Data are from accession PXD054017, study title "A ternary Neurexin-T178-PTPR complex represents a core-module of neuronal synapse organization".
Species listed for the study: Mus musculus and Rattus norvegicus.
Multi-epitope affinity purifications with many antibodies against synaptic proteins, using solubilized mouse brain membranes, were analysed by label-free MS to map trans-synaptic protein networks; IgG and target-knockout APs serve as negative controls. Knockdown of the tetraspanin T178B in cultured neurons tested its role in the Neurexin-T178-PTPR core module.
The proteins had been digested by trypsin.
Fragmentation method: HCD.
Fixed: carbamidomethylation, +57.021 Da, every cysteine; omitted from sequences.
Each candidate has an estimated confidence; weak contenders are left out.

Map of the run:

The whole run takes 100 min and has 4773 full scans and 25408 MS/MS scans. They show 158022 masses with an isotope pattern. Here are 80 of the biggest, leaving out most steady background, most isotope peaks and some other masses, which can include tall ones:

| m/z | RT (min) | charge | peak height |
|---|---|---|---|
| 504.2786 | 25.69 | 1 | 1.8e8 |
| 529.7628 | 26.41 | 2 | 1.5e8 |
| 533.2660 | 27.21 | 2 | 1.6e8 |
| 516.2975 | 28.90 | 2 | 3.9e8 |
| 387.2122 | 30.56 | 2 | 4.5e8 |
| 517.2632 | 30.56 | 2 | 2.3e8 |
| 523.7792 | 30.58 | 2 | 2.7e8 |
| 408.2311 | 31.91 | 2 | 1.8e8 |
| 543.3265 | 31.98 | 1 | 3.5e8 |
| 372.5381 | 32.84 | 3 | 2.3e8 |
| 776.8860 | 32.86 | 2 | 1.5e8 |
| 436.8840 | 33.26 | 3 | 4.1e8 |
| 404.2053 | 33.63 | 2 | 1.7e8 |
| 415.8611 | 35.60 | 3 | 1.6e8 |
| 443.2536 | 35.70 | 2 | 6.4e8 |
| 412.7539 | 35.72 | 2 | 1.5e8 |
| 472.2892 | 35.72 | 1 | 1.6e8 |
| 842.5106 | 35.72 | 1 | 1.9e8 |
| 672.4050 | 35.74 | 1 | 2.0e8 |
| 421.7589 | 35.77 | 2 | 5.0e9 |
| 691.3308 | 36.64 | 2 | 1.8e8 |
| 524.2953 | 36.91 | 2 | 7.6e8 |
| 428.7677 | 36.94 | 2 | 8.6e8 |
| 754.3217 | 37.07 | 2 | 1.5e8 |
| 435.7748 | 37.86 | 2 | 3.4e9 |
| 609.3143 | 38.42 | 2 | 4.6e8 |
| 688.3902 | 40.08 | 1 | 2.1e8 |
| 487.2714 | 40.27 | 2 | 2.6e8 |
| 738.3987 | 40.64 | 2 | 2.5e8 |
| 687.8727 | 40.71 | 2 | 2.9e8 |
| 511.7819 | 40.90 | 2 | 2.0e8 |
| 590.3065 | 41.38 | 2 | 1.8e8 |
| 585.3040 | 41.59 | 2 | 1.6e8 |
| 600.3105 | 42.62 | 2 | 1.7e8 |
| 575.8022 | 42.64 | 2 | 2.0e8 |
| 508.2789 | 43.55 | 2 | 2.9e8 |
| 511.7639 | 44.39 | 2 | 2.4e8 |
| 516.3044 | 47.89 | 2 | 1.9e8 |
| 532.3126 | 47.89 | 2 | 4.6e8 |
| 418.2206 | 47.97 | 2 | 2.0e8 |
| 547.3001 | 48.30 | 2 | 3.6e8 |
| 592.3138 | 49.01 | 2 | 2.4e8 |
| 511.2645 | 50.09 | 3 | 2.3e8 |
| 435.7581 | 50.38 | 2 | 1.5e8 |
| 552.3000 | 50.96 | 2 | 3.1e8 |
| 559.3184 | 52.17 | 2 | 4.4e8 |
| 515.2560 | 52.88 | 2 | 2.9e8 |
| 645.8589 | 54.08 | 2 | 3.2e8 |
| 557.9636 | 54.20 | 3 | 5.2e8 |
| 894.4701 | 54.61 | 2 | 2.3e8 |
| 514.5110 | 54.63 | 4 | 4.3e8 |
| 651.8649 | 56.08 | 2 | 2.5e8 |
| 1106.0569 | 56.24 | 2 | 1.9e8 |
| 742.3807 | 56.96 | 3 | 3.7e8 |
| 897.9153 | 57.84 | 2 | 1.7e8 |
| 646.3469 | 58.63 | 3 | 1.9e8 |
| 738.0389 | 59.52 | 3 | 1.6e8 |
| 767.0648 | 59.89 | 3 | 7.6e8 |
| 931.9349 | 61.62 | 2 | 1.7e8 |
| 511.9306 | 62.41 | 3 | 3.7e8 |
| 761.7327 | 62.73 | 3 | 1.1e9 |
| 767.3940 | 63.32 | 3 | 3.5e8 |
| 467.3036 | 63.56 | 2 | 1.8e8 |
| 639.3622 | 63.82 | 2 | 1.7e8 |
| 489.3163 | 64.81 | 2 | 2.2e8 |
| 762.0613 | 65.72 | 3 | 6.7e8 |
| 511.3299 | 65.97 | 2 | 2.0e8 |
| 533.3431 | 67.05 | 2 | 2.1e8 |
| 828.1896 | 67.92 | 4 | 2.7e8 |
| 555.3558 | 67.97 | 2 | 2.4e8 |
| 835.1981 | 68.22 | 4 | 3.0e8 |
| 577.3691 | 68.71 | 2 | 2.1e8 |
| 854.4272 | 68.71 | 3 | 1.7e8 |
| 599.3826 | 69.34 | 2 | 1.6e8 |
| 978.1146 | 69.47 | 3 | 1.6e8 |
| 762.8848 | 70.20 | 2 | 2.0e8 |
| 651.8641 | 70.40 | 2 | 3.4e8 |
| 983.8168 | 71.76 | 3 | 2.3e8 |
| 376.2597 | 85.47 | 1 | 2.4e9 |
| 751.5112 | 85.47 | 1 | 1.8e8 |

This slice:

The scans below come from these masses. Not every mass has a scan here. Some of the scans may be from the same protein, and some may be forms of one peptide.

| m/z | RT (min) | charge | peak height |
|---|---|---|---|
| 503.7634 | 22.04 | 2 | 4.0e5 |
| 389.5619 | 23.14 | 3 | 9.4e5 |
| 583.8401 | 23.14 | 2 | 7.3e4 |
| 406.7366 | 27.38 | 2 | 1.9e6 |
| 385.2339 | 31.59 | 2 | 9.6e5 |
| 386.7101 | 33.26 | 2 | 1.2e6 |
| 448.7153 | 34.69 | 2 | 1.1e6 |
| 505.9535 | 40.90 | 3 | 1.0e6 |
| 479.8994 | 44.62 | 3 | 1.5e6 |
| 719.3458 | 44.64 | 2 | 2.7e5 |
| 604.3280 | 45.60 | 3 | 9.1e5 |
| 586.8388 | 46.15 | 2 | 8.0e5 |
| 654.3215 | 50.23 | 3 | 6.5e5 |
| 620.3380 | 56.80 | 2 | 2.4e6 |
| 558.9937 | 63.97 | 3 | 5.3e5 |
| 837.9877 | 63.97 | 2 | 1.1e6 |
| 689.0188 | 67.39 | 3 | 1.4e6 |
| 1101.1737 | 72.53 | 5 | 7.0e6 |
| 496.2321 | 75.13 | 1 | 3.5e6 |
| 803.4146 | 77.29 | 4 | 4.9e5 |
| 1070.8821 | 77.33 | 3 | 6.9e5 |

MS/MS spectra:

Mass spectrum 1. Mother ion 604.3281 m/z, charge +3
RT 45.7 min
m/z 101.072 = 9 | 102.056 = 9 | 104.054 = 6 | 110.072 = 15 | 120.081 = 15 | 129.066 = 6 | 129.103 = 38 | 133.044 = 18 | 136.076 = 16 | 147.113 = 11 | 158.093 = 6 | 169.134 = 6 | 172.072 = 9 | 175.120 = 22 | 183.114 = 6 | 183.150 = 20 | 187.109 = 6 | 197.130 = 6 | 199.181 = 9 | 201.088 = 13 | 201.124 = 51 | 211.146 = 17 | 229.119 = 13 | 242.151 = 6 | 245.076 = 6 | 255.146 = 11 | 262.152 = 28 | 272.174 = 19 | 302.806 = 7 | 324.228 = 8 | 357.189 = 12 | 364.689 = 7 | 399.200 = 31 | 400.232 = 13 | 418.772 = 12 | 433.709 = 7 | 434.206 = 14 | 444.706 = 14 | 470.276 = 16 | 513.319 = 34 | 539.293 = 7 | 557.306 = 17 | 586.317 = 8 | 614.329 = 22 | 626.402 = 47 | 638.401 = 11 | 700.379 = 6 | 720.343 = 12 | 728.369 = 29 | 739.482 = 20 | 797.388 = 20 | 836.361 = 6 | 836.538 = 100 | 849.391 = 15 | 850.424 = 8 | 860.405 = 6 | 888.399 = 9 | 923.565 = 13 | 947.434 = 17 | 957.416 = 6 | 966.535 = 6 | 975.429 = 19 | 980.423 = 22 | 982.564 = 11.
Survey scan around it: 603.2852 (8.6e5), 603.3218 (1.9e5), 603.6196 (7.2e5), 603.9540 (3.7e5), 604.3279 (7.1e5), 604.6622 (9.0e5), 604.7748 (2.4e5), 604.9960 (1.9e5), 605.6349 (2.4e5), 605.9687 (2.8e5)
Candidates:
#1 RAELSGNCSPLLIQPR, probability 99%
Protein: Rho GTPase-activating protein 39 (Arhgap39, A6HSD4, Rattus norvegicus)
Peak identities:
y7: 836.538
internal LS: 201.124
y5: 626.402
y4: 513.319
b7: 728.369
y1: 175.120
b6: 614.329
y6: 739.482
internal PL-CO: 183.150
b9: 975.429
y2: 272.174
C(cam) immonium: 133.044
internal PL: 211.146
a9: 947.434
b5: 557.306
b4: 470.276
b8++: 444.706
internal AE: 201.088
y8: 923.565
y3: 400.232
b3: 357.189
y7++: 418.772
y2-NH3: 255.146
b8: 888.399
internal GN: 172.072
Q immonium: 101.072
E immonium: 102.056
internal PLL: 324.228
b7++: 364.689
b5-H2O: 539.293
a7: 700.379
internal IQ: 242.151
internal LS-H2O: 183.114
a8: 860.405
b9-H2O: 957.416
y1-NH3: 158.093

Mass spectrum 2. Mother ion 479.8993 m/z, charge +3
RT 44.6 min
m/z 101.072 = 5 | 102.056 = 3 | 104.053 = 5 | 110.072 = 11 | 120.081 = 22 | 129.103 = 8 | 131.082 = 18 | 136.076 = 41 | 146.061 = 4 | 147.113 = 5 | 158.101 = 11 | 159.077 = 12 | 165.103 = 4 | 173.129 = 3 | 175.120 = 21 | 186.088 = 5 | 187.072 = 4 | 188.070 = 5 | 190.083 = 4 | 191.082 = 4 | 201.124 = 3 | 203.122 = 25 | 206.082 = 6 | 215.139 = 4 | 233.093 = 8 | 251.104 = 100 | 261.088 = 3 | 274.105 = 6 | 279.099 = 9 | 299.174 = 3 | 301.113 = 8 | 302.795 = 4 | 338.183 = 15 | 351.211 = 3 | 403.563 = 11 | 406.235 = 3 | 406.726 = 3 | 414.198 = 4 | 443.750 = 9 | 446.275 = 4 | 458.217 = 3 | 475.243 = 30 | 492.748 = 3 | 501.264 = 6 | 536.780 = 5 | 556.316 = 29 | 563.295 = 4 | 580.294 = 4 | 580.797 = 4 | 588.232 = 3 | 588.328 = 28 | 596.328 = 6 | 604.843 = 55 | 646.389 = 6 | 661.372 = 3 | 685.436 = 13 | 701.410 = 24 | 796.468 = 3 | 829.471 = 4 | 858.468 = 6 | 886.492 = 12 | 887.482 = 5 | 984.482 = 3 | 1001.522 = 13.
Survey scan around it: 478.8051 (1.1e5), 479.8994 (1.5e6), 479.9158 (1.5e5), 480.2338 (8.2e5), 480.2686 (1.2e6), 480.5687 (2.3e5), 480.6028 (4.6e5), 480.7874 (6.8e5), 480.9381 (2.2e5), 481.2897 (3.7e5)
Candidates:
#1 DYSADGQLLHYR, probability 99%
Protein: Rho GTPase-activating protein 39 (Arhgap39, A6HSD4, Rattus norvegicus)
Peak identities:
a2: 251.104
Y immonium: 136.076
y3: 475.243
y4: 588.328
y5: 701.410
y1: 175.120
internal SA-CO: 131.082
y2: 338.183
y8: 1001.522
y7: 886.492
internal SA: 159.077
H immonium: 110.072
b2: 279.099
y7++: 443.750
internal DGQ: 301.113
y8++: 501.264
internal SAD: 274.105
Q immonium: 101.072
internal GQ: 186.088
y9++: 536.780
y6: 829.471
y10++ isotope: 580.797
y10++: 580.294
internal DGQL: 414.198
internal AD: 187.072
y8-NH3++: 492.748
y6-NH3++: 406.726
internal GQL: 299.174
b2-H2O: 261.088
y3-NH3: 458.217
y5++: 351.211

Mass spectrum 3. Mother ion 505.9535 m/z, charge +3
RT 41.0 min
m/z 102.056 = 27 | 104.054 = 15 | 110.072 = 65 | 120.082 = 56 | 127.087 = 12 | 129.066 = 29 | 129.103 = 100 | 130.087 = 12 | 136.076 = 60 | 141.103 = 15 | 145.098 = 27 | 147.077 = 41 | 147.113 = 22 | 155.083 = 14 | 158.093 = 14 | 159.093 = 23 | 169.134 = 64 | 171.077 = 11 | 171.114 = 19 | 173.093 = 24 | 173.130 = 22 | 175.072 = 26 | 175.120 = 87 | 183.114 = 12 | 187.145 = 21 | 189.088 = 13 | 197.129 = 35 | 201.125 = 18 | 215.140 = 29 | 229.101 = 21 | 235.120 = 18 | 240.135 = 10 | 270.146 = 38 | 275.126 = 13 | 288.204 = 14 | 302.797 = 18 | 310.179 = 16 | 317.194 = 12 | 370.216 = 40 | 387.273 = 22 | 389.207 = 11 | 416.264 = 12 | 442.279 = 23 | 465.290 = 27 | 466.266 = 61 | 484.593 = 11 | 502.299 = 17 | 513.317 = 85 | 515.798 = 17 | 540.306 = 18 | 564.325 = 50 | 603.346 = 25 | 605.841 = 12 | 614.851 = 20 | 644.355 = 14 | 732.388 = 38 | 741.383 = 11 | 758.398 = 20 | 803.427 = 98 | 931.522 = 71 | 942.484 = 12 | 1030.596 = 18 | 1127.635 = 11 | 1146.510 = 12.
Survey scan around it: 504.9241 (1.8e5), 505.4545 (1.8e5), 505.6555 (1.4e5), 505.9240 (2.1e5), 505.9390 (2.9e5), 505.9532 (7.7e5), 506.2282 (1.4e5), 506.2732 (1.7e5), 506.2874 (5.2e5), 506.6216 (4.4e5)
Candidates:
#1 SSLTPVKAETDLVR, probability 99%
Protein: Rho GTPase-activating protein 39 (Arhgap39, A6HSD4, Rattus norvegicus)
Peak identities:
y7: 803.427
y1: 175.120
y8: 931.522
y8++: 466.266
y10++: 564.325
a2: 147.077
y6: 732.388
b3-H2O: 270.146
E immonium: 102.056
b2: 175.072
y5: 603.346
y3: 387.273
y11++: 614.851
y9: 1030.596
y9++: 515.798
y4: 502.299
y1-NH3: 158.093
y11-H2O++: 605.841
b4: 389.207
y10: 1127.635

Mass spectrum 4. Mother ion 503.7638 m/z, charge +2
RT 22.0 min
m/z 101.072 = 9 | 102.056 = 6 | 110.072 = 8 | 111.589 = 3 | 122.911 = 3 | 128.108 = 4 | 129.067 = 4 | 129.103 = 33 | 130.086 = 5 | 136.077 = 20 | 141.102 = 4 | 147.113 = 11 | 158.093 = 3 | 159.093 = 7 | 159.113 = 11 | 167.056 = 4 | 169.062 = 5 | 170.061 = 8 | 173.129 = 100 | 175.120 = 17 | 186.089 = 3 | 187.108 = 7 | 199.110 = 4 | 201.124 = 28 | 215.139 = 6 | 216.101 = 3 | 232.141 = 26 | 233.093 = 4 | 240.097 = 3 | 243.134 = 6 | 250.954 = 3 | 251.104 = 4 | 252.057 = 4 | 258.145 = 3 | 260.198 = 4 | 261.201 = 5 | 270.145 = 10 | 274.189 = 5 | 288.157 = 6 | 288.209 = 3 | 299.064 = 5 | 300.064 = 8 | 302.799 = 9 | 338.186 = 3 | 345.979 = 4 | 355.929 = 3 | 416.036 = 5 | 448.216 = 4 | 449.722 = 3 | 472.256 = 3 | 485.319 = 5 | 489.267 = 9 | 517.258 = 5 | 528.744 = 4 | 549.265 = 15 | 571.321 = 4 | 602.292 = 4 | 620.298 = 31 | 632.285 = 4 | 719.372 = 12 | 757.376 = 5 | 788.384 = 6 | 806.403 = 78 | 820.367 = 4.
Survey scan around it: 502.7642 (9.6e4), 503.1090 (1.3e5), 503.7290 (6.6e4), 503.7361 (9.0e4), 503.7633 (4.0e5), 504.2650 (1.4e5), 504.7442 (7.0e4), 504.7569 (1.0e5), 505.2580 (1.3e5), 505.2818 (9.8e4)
Candidates:
#1 TVSVATTDGR, probability 99%
Protein: Low-density lipoprotein receptor-related protein 8 (Lrp8, A6JYS8, Rattus norvegicus)
Peak identities:
a2: 173.129
y8: 806.403
y6: 620.298
b2: 201.124
y2: 232.141
y1: 175.120
y5: 549.265
y7: 719.372
internal VS-CO: 159.113
b3-H2O: 270.145
internal VS: 187.108
b3: 288.157
b8-H2O: 757.376
y4: 448.216
y6-H2O: 602.292
y1-NH3: 158.093
internal SVA: 258.145

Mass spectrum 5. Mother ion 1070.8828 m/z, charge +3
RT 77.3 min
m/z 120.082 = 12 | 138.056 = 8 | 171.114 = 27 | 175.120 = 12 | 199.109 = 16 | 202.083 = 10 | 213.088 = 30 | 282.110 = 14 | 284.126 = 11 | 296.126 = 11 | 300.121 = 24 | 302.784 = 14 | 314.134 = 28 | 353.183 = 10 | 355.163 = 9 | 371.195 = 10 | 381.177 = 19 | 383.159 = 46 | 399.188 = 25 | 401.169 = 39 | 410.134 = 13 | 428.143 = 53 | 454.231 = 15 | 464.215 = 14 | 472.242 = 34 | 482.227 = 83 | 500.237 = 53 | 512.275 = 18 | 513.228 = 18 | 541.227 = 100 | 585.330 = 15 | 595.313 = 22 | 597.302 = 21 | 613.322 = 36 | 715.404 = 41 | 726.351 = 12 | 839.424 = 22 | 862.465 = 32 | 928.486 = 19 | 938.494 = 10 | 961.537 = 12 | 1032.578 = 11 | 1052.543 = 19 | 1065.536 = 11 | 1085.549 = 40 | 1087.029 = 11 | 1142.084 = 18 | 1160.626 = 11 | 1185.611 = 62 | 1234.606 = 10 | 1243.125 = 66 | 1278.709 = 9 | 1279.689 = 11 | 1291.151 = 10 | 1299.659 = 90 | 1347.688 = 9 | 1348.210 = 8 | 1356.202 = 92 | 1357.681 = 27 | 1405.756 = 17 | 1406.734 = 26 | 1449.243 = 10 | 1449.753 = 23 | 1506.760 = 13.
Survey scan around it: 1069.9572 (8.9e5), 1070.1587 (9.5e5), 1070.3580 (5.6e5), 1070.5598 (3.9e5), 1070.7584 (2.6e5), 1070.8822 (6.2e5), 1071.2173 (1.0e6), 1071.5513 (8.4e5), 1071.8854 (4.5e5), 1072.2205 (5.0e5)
Candidates:
#1 TPDSVIIDSLGQEERYELLNVLEFTSSR, probability 99%
Protein: Phospholipid-transporting ATPase (Atp8a1, A6JDA0, Rattus norvegicus)
Peak identities:
y23++: 1356.202
y22++: 1299.659
b5-H2O: 482.227
y20++: 1185.611
b5: 500.237
b4-H2O: 383.159
y18++: 1085.549
b4: 401.169
b6: 613.322
a5: 472.242
internal PD: 213.088
b3: 314.134
a2: 171.114
internal PDSV: 399.188
internal PDS: 300.121
y25++ isotope: 1449.753
y7: 839.424
b6-H2O: 595.313
y5: 597.302
y9: 1052.543
y15++: 928.486
y19++: 1142.084
internal PDSVI: 512.275
b2: 199.109
a6: 585.330
internal PDS-H2O: 282.110
y26++: 1506.760
y6: 726.351
y1: 175.120
F immonium: 120.082
b3-H2O: 296.126
y25++: 1449.243
y8: 938.494
y21-NH3++: 1234.606
y22-NH3++: 1291.151
y11: 1278.709
y6-NH3++: 355.163
y23-NH3++: 1347.688

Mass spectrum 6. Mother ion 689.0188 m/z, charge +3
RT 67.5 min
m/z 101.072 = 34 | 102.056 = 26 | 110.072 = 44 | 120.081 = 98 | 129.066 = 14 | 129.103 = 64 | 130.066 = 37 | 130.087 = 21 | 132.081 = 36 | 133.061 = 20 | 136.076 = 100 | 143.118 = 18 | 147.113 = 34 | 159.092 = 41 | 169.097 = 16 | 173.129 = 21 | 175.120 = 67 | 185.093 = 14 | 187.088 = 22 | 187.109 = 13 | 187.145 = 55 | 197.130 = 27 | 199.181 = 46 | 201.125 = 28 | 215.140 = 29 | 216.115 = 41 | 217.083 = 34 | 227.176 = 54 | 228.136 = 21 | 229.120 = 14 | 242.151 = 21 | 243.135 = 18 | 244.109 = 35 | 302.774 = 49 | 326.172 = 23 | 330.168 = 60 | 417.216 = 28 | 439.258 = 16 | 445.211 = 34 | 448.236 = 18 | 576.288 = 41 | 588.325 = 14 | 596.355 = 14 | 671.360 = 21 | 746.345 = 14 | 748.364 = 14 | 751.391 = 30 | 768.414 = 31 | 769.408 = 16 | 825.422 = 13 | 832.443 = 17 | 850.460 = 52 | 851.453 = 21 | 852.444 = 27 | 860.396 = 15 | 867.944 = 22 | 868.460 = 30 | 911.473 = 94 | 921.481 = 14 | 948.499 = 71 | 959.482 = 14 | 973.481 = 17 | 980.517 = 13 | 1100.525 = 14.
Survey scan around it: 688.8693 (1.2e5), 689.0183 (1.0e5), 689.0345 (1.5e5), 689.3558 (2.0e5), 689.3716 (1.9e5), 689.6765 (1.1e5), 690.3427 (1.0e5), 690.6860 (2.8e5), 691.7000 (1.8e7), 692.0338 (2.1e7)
Candidates:
#1 GWSAQGLRDELYIQLCR, probability 99%
Protein: Rho GTPase-activating protein 39 (Arhgap39, A6HSD4, Rattus norvegicus)
Peak identities:
Y immonium: 136.076
y15++: 911.473
y7-NH3: 948.499
y1: 175.120
y4: 576.288
W immonium: 159.092
a2: 216.115
b2: 244.109
Q immonium: 101.072
y12++: 768.414
y6: 852.444
E immonium: 102.056
y14++: 867.944
y3: 448.236
y13++: 832.443
b10: 1100.525

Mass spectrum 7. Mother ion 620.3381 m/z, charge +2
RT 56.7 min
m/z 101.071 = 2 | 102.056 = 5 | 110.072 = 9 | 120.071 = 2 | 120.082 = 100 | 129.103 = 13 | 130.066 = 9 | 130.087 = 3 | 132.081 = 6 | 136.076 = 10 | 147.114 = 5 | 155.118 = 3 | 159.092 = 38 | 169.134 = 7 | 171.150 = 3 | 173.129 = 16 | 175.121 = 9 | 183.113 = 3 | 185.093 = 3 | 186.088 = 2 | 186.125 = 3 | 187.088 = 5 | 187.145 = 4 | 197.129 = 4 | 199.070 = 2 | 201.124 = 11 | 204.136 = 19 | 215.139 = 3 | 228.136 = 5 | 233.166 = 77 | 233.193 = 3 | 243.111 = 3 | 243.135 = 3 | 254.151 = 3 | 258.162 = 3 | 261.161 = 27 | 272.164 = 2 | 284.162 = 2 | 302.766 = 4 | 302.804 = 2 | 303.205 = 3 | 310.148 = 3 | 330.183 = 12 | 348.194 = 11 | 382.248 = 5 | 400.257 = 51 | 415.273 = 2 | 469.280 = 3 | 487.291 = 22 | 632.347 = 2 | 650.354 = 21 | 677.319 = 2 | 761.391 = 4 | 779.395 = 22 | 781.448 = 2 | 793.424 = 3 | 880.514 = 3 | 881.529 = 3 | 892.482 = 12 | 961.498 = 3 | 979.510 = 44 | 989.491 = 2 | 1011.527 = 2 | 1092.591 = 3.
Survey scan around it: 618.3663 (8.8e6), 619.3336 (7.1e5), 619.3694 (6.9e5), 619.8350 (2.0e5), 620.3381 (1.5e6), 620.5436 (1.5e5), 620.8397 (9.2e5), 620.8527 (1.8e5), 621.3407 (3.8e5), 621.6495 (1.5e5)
Candidates:
#1 FLSLEYSPVGK, probability 99%
Protein: Rho GTPase-activating protein 39 (Arhgap39, A6HSD4, Rattus norvegicus)
Peak identities:
F immonium: 120.082
a2: 233.166
y4: 400.257
y9: 979.510
b2: 261.161
y5: 487.291
y7: 779.395
y6: 650.354
y2: 204.136
internal LS-CO: 173.129
y1-H2O: 129.103
b3-H2O: 330.183
y8: 892.482
b3: 348.194
internal LS: 201.124
Y immonium: 136.076
internal PV-CO: 169.134
y1: 147.114
E immonium: 102.056
y4-H2O: 382.248
y7-H2O: 761.391
internal PV: 197.129
internal LS-H2O: 183.113
internal PVG: 254.151
y5-H2O: 469.280
y10: 1092.591
y1-NH3: 130.087
internal LE-CO: 215.139
internal LE: 243.135
y2-H2O: 186.125
y3: 303.205
internal SP: 185.093
y9-H2O: 961.498
y6-H2O: 632.347
internal SPV: 284.162

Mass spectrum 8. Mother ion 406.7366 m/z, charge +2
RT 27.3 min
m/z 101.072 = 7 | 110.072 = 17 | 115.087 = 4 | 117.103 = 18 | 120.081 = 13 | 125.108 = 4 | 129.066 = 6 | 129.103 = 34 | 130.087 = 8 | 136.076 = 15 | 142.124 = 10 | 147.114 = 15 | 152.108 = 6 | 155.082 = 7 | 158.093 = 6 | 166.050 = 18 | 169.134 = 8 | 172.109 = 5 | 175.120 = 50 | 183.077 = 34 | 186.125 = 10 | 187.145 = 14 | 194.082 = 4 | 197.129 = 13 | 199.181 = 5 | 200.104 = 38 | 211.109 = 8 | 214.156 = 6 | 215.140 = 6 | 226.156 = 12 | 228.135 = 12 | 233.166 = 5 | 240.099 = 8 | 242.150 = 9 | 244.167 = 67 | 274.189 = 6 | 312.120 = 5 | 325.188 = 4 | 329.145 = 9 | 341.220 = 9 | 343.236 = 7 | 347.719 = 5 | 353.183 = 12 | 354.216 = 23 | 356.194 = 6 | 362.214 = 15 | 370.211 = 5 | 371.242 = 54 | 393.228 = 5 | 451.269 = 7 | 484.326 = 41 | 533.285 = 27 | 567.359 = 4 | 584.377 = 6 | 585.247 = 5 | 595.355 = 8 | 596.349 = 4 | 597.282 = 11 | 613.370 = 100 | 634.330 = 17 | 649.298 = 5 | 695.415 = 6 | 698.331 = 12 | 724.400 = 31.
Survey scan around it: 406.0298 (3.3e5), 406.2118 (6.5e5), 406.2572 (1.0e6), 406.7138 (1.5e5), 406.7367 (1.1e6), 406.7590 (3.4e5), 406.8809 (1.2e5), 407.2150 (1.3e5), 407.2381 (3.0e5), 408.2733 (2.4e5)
Candidates:
#1 AQELPVR, probability 99%
Protein: Rho GTPase-activating protein 39 (Arhgap39, A6HSD4, Rattus norvegicus)
Peak identities:
y5: 613.370
y3: 371.242
y1: 175.120
y4: 484.326
b2: 200.104
b2-NH3: 183.077
y6-NH3: 724.400
y3-NH3: 354.216
y6-H2O++: 362.214
internal PV: 197.129
b3: 329.145
internal PV-CO: 169.134
y5-H2O: 595.355
Q immonium: 101.072
y1-NH3: 158.093
y2: 274.189
a2: 172.109
b3-NH3: 312.120
y5-NH3: 596.349

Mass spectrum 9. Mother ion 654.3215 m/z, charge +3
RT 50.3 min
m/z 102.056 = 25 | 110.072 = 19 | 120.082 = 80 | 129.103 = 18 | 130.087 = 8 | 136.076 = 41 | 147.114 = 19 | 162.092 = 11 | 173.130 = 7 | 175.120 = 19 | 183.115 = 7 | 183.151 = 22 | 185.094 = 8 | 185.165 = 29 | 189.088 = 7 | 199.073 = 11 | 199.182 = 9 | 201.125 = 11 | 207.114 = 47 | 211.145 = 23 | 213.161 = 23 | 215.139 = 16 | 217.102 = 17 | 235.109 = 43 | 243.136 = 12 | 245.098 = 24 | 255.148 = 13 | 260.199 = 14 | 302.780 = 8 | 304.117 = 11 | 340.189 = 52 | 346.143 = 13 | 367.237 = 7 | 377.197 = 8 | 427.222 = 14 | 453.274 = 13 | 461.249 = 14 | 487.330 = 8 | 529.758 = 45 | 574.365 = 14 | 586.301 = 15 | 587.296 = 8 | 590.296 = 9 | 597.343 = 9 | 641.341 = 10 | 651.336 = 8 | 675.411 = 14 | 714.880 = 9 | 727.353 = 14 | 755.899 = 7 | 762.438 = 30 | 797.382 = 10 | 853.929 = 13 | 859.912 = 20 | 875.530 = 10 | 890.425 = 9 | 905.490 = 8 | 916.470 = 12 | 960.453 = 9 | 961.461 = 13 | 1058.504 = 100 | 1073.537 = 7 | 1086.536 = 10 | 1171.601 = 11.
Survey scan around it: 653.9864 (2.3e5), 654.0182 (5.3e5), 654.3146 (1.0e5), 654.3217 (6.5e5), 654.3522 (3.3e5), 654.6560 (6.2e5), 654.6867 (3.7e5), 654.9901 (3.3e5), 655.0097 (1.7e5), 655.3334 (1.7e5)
Candidates:
#1 FSESPLEIPAYHEGASAR, probability 99%
Protein: Double zinc ribbon and ankyrin repeat-containing protein 1 (Dzank1, D4A039, Rattus norvegicus)
Peak identities:
y10: 1058.504
F immonium: 120.082
internal PLE: 340.189
a2: 207.114
y10++: 529.758
b2: 235.109
Y immonium: 136.076
E immonium: 102.056
internal PL: 211.145
internal PL-CO: 183.151
H immonium: 110.072
y1: 175.120
b2-H2O: 217.102
internal LE-CO: 215.139
y11++: 586.301
internal ESPL: 427.222
y7: 727.353
y5: 461.249
b3-H2O: 346.143
y9: 961.461
internal PLEI: 453.274
internal LE: 243.136
internal SES: 304.117
y11: 1171.601
y8: 890.425
y6: 590.296
internal SP: 185.094
y14++: 755.899
Likely interfering peptide: VLEPM(ox)PTTAEISTSGAVLK (3+, m/z 654.02): y1 147.114, b2 213.161, y2 260.199, y5 487.330, y7 675.411, y8 762.438, y9 875.530

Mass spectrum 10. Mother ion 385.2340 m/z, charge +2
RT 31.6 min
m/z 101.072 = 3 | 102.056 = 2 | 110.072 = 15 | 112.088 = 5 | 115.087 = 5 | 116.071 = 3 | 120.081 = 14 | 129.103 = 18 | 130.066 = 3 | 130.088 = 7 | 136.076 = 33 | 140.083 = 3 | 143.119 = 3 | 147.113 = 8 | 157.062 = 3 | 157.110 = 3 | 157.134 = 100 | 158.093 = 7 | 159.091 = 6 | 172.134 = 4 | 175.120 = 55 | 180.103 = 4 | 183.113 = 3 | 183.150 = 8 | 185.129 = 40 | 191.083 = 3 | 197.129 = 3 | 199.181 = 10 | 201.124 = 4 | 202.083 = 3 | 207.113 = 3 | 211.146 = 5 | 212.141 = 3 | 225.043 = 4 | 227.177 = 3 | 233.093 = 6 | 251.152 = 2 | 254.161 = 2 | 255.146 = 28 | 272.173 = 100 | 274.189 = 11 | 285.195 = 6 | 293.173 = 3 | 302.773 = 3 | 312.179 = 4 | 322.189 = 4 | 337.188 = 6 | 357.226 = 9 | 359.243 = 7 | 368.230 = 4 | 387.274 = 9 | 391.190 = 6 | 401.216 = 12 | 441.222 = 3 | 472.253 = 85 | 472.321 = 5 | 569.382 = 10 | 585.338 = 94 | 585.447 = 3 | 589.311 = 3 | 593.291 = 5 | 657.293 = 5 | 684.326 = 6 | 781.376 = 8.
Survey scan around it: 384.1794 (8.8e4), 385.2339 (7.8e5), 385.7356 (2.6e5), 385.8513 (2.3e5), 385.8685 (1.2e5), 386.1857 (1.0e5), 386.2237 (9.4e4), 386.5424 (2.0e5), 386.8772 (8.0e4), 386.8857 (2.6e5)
Candidates:
#1 ALIAEPR, probability 99%
Protein: Double zinc ribbon and ankyrin repeat-containing protein 1 (Dzank1, D4A039, Rattus norvegicus)
Peak identities:
a2: 157.134
y2: 272.173
y5: 585.338
y4: 472.253
y1: 175.120
b2: 185.129
y2-NH3: 255.146
y3: 401.216
internal LI-CO: 199.181
y1-NH3: 158.093
R-NH3 immonium: 112.088
y1-H2O: 157.110
internal LI: 227.177
y5++: 293.173
E immonium: 102.056
y2-H2O: 254.161

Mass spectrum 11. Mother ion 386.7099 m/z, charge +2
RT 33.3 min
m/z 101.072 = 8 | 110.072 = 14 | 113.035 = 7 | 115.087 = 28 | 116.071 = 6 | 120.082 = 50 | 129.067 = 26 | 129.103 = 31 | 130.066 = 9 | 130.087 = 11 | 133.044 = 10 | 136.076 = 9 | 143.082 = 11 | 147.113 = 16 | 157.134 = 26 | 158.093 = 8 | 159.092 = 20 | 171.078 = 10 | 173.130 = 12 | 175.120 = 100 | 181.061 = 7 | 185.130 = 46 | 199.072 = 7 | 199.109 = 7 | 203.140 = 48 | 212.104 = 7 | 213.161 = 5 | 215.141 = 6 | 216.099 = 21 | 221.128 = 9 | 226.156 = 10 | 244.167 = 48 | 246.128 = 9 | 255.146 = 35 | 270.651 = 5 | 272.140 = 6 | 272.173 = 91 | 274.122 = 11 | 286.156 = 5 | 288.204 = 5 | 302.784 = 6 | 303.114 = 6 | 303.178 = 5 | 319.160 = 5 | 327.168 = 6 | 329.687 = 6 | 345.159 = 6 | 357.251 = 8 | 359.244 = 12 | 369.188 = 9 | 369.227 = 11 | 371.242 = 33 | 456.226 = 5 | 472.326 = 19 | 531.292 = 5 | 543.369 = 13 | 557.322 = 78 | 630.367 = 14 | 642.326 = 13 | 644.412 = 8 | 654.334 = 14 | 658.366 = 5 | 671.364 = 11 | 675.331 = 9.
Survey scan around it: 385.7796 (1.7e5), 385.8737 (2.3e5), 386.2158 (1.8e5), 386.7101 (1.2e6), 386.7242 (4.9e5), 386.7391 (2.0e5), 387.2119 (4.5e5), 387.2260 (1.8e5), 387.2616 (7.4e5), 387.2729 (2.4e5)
Candidates: not identified

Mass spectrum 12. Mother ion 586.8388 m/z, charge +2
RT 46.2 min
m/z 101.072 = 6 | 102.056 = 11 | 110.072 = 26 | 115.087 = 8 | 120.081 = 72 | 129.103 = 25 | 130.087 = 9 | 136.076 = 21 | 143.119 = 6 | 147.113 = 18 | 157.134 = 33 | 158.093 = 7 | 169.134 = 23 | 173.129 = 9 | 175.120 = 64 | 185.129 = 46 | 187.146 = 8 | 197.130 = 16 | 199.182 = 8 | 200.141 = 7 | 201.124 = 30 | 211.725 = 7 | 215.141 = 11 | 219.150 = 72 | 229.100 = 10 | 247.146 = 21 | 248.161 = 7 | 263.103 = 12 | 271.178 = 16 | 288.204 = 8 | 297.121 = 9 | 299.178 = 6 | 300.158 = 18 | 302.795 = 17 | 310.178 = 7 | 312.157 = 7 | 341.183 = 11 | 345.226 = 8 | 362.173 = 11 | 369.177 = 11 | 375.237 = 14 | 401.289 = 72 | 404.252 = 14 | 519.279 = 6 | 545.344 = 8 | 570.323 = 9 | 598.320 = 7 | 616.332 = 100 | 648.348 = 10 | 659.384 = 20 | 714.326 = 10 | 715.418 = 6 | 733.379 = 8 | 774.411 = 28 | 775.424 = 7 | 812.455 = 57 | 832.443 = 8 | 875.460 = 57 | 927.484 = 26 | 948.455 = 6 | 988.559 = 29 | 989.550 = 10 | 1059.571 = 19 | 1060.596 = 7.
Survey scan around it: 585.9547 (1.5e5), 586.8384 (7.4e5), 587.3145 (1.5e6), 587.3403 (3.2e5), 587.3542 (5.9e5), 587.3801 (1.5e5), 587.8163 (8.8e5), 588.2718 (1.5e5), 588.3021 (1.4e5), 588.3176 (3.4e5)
Candidates:
#1 IALTDNSLVAR, probability 99%
Protein: Large ribosomal subunit protein uL30 (Rpl7, P05426, Rattus norvegicus)
Peak identities:
y1: 175.120
y8: 875.460
b2: 185.129
a2: 157.134
y9: 988.559
y7: 774.411
y6: 659.384
y10: 1059.571
y5: 545.344
y3: 345.226
y1-NH3: 158.093

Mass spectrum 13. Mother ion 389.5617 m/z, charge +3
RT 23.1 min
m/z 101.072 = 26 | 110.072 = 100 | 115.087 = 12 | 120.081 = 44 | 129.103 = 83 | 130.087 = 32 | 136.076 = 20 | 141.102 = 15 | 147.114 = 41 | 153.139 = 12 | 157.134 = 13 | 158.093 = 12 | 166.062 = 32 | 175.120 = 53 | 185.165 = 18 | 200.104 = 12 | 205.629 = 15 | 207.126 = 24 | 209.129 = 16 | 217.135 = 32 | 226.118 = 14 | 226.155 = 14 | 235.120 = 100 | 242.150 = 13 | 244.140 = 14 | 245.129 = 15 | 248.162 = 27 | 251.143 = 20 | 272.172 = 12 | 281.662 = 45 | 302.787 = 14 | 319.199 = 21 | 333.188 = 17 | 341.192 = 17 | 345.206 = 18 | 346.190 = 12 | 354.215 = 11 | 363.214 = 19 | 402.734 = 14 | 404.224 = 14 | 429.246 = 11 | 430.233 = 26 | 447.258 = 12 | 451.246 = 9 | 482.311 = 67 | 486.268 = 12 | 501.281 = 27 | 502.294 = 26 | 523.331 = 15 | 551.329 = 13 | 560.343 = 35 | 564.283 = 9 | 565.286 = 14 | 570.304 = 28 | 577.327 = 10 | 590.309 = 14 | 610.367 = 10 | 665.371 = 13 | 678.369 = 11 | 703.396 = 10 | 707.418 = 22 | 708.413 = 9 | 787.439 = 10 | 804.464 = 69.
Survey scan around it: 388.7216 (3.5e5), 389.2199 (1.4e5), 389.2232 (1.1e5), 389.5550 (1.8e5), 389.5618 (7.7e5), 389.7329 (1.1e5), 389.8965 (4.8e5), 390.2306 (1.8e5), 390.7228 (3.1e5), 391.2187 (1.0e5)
Candidates:
#1 KPHPFLQATK, probability 99%
Protein: Rho GTPase-activating protein 39 (Arhgap39, A6HSD4, Rattus norvegicus)
Peak identities:
H immonium: 110.072
y1-H2O: 129.103
y7: 804.464
F immonium: 120.081
y1: 147.114
y5: 560.343
y1-NH3: 130.087
y2: 248.162
y4-NH3: 430.233
Q immonium: 101.072
y6: 707.418
y3: 319.199
b3: 363.214
b3-H2O: 345.206
b2-NH3: 209.129
b2: 226.155
b5-NH3: 590.309
y7++: 402.734
y4: 447.258
b3-NH3: 346.190
y4-H2O: 429.246
y6++: 354.215
b6-NH3: 703.396
y7-NH3: 787.439

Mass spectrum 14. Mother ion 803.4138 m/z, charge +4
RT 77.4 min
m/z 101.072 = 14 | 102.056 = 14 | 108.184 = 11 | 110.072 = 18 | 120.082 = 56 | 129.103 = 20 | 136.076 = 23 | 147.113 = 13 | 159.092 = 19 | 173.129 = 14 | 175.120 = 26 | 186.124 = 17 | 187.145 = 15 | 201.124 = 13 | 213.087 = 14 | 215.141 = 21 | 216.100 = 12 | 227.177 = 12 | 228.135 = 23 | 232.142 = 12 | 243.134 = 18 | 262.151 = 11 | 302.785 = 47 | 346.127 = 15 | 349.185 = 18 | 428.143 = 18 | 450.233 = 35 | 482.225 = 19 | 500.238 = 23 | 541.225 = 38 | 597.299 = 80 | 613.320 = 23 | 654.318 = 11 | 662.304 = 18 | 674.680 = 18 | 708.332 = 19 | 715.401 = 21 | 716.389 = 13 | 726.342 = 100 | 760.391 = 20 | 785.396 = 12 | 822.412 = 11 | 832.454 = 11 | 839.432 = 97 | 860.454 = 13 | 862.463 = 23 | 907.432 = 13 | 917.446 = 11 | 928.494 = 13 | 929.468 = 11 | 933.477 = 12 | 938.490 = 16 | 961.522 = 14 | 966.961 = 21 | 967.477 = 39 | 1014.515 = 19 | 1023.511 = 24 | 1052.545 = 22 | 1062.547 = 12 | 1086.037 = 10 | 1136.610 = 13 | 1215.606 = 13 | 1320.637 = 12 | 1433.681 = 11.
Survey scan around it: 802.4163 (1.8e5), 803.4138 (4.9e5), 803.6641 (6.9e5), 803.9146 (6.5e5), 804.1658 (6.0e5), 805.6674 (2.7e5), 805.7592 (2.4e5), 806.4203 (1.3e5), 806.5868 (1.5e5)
Same neutral mass as scan 5, at another charge and at about the same time. Shared peaks include scan 5's b6, y1, y5, y6, y7, y8, y9 and y15++.
Candidates:
#1 TPDSVIIDSLGQEERYELLNVLEFTSSR, probability 99%
Protein: Phospholipid-transporting ATPase (Atp8a1, A6JDA0, Rattus norvegicus)
Peak identities:
y6: 726.342
y7: 839.432
y5: 597.299
F immonium: 120.082
y4: 450.233
y1: 175.120
b18++: 1023.511
b6: 613.320
internal LN: 228.135
Y immonium: 136.076
b5: 500.238
y9: 1052.545
internal EL-CO: 215.141
b17++: 966.961
y6-H2O: 708.332
b5-H2O: 482.225
b18-H2O++: 1014.515
internal EL: 243.134
y3: 349.185
y8: 938.490
internal PD: 213.087
internal SL-CO: 173.129
Q immonium: 101.072
E immonium: 102.056
internal SL: 201.124
y15++: 928.494
internal II: 227.177
y7-NH3: 822.412
y2: 262.151

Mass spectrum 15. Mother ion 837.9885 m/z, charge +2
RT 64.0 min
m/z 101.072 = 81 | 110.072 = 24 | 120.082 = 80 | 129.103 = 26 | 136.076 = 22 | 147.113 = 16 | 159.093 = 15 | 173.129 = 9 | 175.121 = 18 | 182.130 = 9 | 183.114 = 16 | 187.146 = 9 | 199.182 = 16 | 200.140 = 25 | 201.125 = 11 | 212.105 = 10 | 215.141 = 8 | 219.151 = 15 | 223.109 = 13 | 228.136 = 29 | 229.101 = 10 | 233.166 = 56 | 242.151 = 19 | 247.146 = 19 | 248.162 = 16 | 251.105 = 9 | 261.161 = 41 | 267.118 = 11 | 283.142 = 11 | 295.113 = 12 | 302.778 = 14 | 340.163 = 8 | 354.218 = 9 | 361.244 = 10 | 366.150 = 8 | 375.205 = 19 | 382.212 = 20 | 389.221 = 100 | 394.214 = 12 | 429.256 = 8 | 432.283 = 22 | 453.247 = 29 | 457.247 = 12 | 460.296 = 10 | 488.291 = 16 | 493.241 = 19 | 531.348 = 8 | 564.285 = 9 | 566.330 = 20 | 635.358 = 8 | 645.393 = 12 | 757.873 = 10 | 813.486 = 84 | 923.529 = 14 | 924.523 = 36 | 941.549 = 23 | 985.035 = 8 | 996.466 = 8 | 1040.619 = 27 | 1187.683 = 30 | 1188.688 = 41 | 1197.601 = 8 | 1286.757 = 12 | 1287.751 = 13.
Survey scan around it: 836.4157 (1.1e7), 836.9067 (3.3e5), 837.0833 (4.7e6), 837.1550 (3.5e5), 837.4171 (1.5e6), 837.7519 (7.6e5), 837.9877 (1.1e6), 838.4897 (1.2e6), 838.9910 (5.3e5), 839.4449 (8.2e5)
Candidates:
#1 FLQVFVQPANVAITK, probability 99%
Protein: Rho GTPase-activating protein 39 (Arhgap39, A6HSD4, Rattus norvegicus)
Peak identities:
b3: 389.221
y8: 813.486
Q immonium: 101.072
F immonium: 120.082
a2: 233.166
y11 isotope: 1188.688
b2: 261.161
y9-NH3: 924.523
y11: 1187.683
internal PANVA: 453.247
internal QV: 228.136
y10: 1040.619
y1-H2O: 129.103
internal QV-CO: 200.140
y9: 941.549
y4: 432.283
internal PANV: 382.212
internal PANVAI: 566.330
internal QVF: 375.205
internal LQ: 242.151
internal VF: 247.146
b4: 488.291
y1: 147.113
y2: 248.162
internal VF-CO: 219.151
y9-H2O: 923.529
y12 isotope: 1287.751
y6: 645.393
y12: 1286.757
internal PAN: 283.142
y3: 361.244
a4: 460.296
internal IT-CO: 187.146
b5: 635.358
internal IT: 215.141
y5: 531.348

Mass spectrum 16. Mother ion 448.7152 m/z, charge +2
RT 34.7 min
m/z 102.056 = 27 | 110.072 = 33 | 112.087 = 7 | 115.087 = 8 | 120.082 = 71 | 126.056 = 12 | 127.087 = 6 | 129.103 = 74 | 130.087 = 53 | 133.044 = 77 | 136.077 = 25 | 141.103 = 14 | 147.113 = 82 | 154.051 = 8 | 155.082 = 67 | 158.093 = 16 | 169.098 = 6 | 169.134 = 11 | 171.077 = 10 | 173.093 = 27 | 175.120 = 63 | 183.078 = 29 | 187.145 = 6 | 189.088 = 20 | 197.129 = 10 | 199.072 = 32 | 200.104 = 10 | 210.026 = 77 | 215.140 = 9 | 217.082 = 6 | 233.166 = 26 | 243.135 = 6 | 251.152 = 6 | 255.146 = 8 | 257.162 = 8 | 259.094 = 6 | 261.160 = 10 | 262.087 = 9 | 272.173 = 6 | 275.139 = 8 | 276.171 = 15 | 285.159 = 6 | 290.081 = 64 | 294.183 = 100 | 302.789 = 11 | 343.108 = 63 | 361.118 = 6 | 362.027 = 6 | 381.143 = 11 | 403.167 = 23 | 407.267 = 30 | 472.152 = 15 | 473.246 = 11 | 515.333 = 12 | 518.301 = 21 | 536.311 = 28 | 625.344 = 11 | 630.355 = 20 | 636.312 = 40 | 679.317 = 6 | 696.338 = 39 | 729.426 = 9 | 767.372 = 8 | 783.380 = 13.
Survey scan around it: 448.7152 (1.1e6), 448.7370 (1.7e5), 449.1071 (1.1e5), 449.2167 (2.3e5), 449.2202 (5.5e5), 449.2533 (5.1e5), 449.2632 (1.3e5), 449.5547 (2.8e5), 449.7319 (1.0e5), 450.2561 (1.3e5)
Candidates:
#1 EACEIFK, probability 99%
Protein: Rho GTPase-activating protein 39 (Arhgap39, A6HSD4, Rattus norvegicus)
Peak identities:
y2: 294.183
y1: 147.113
C(cam) immonium: 133.044
y1-H2O: 129.103
F immonium: 120.082
b3-H2O: 343.108
y1-NH3: 130.087
y5: 696.338
y3: 407.267
b2-H2O: 183.078
y4: 536.311
a2: 173.093
a1: 102.056
internal CEI: 403.167
y4-H2O: 518.301
y2-H2O: 276.171
b4-H2O: 472.152
y6: 767.372
b3: 361.118
y5-NH3: 679.317

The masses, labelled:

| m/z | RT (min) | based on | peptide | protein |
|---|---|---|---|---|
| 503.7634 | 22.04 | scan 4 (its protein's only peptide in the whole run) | TVSVATTDGR | Lrp8 (rests on one peptide) |
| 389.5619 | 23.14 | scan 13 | KPHPFLQATK | Arhgap39 |
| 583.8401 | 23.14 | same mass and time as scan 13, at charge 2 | KPHPFLQATK | Arhgap39 |
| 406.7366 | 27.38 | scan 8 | AQELPVR | Arhgap39 |
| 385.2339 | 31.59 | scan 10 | ALIAEPR | Dzank1 |
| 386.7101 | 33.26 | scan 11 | unknown | - |
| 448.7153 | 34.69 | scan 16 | EACEIFK | Arhgap39 |
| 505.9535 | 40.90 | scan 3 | SSLTPVKAETDLVR | Arhgap39 |
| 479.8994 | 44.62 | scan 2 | DYSADGQLLHYR | Arhgap39 |
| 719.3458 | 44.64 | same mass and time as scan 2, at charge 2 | DYSADGQLLHYR | Arhgap39 |
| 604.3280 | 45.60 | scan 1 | RAELSGNCSPLLIQPR | Arhgap39 |
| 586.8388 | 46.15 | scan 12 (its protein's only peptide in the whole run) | IALTDNSLVAR | Rpl7 (rests on one peptide) |
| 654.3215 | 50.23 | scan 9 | FSESPLEIPAYHEGASAR | Dzank1 |
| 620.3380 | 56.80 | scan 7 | FLSLEYSPVGK | Arhgap39 |
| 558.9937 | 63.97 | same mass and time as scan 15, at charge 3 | FLQVFVQPANVAITK | Arhgap39 |
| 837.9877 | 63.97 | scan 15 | FLQVFVQPANVAITK | Arhgap39 |
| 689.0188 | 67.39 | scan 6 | GWSAQGLRDELYIQLCR | Arhgap39 |
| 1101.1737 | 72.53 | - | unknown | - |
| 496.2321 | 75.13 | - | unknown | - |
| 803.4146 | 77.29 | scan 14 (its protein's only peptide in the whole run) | TPDSVIIDSLGQEERYELLNVLEFTSSR | Atp8a1 (rests on one peptide) |
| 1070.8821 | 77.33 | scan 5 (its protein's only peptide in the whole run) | TPDSVIIDSLGQEERYELLNVLEFTSSR | Atp8a1 (rests on one peptide) |

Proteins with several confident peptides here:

- Scans 1, 2, 3, 6, 7, 8, 13, 15 and 16: 9 peptides of Rho GTPase-activating protein 39 (Arhgap39, A6HSD4, Rattus norvegicus). These scans cover residues 147-153, 186-197, 276-291, 350-359, 380-390, 529-542, 737-743, 769-785 and 1043-1057 of its 1203 residues.
- Scans 9 and 10: 2 peptides of Double zinc ribbon and ankyrin repeat-containing protein 1 (Dzank1, D4A039, Rattus norvegicus). These scans cover residues 176-193 and 529-535 of its 757 residues.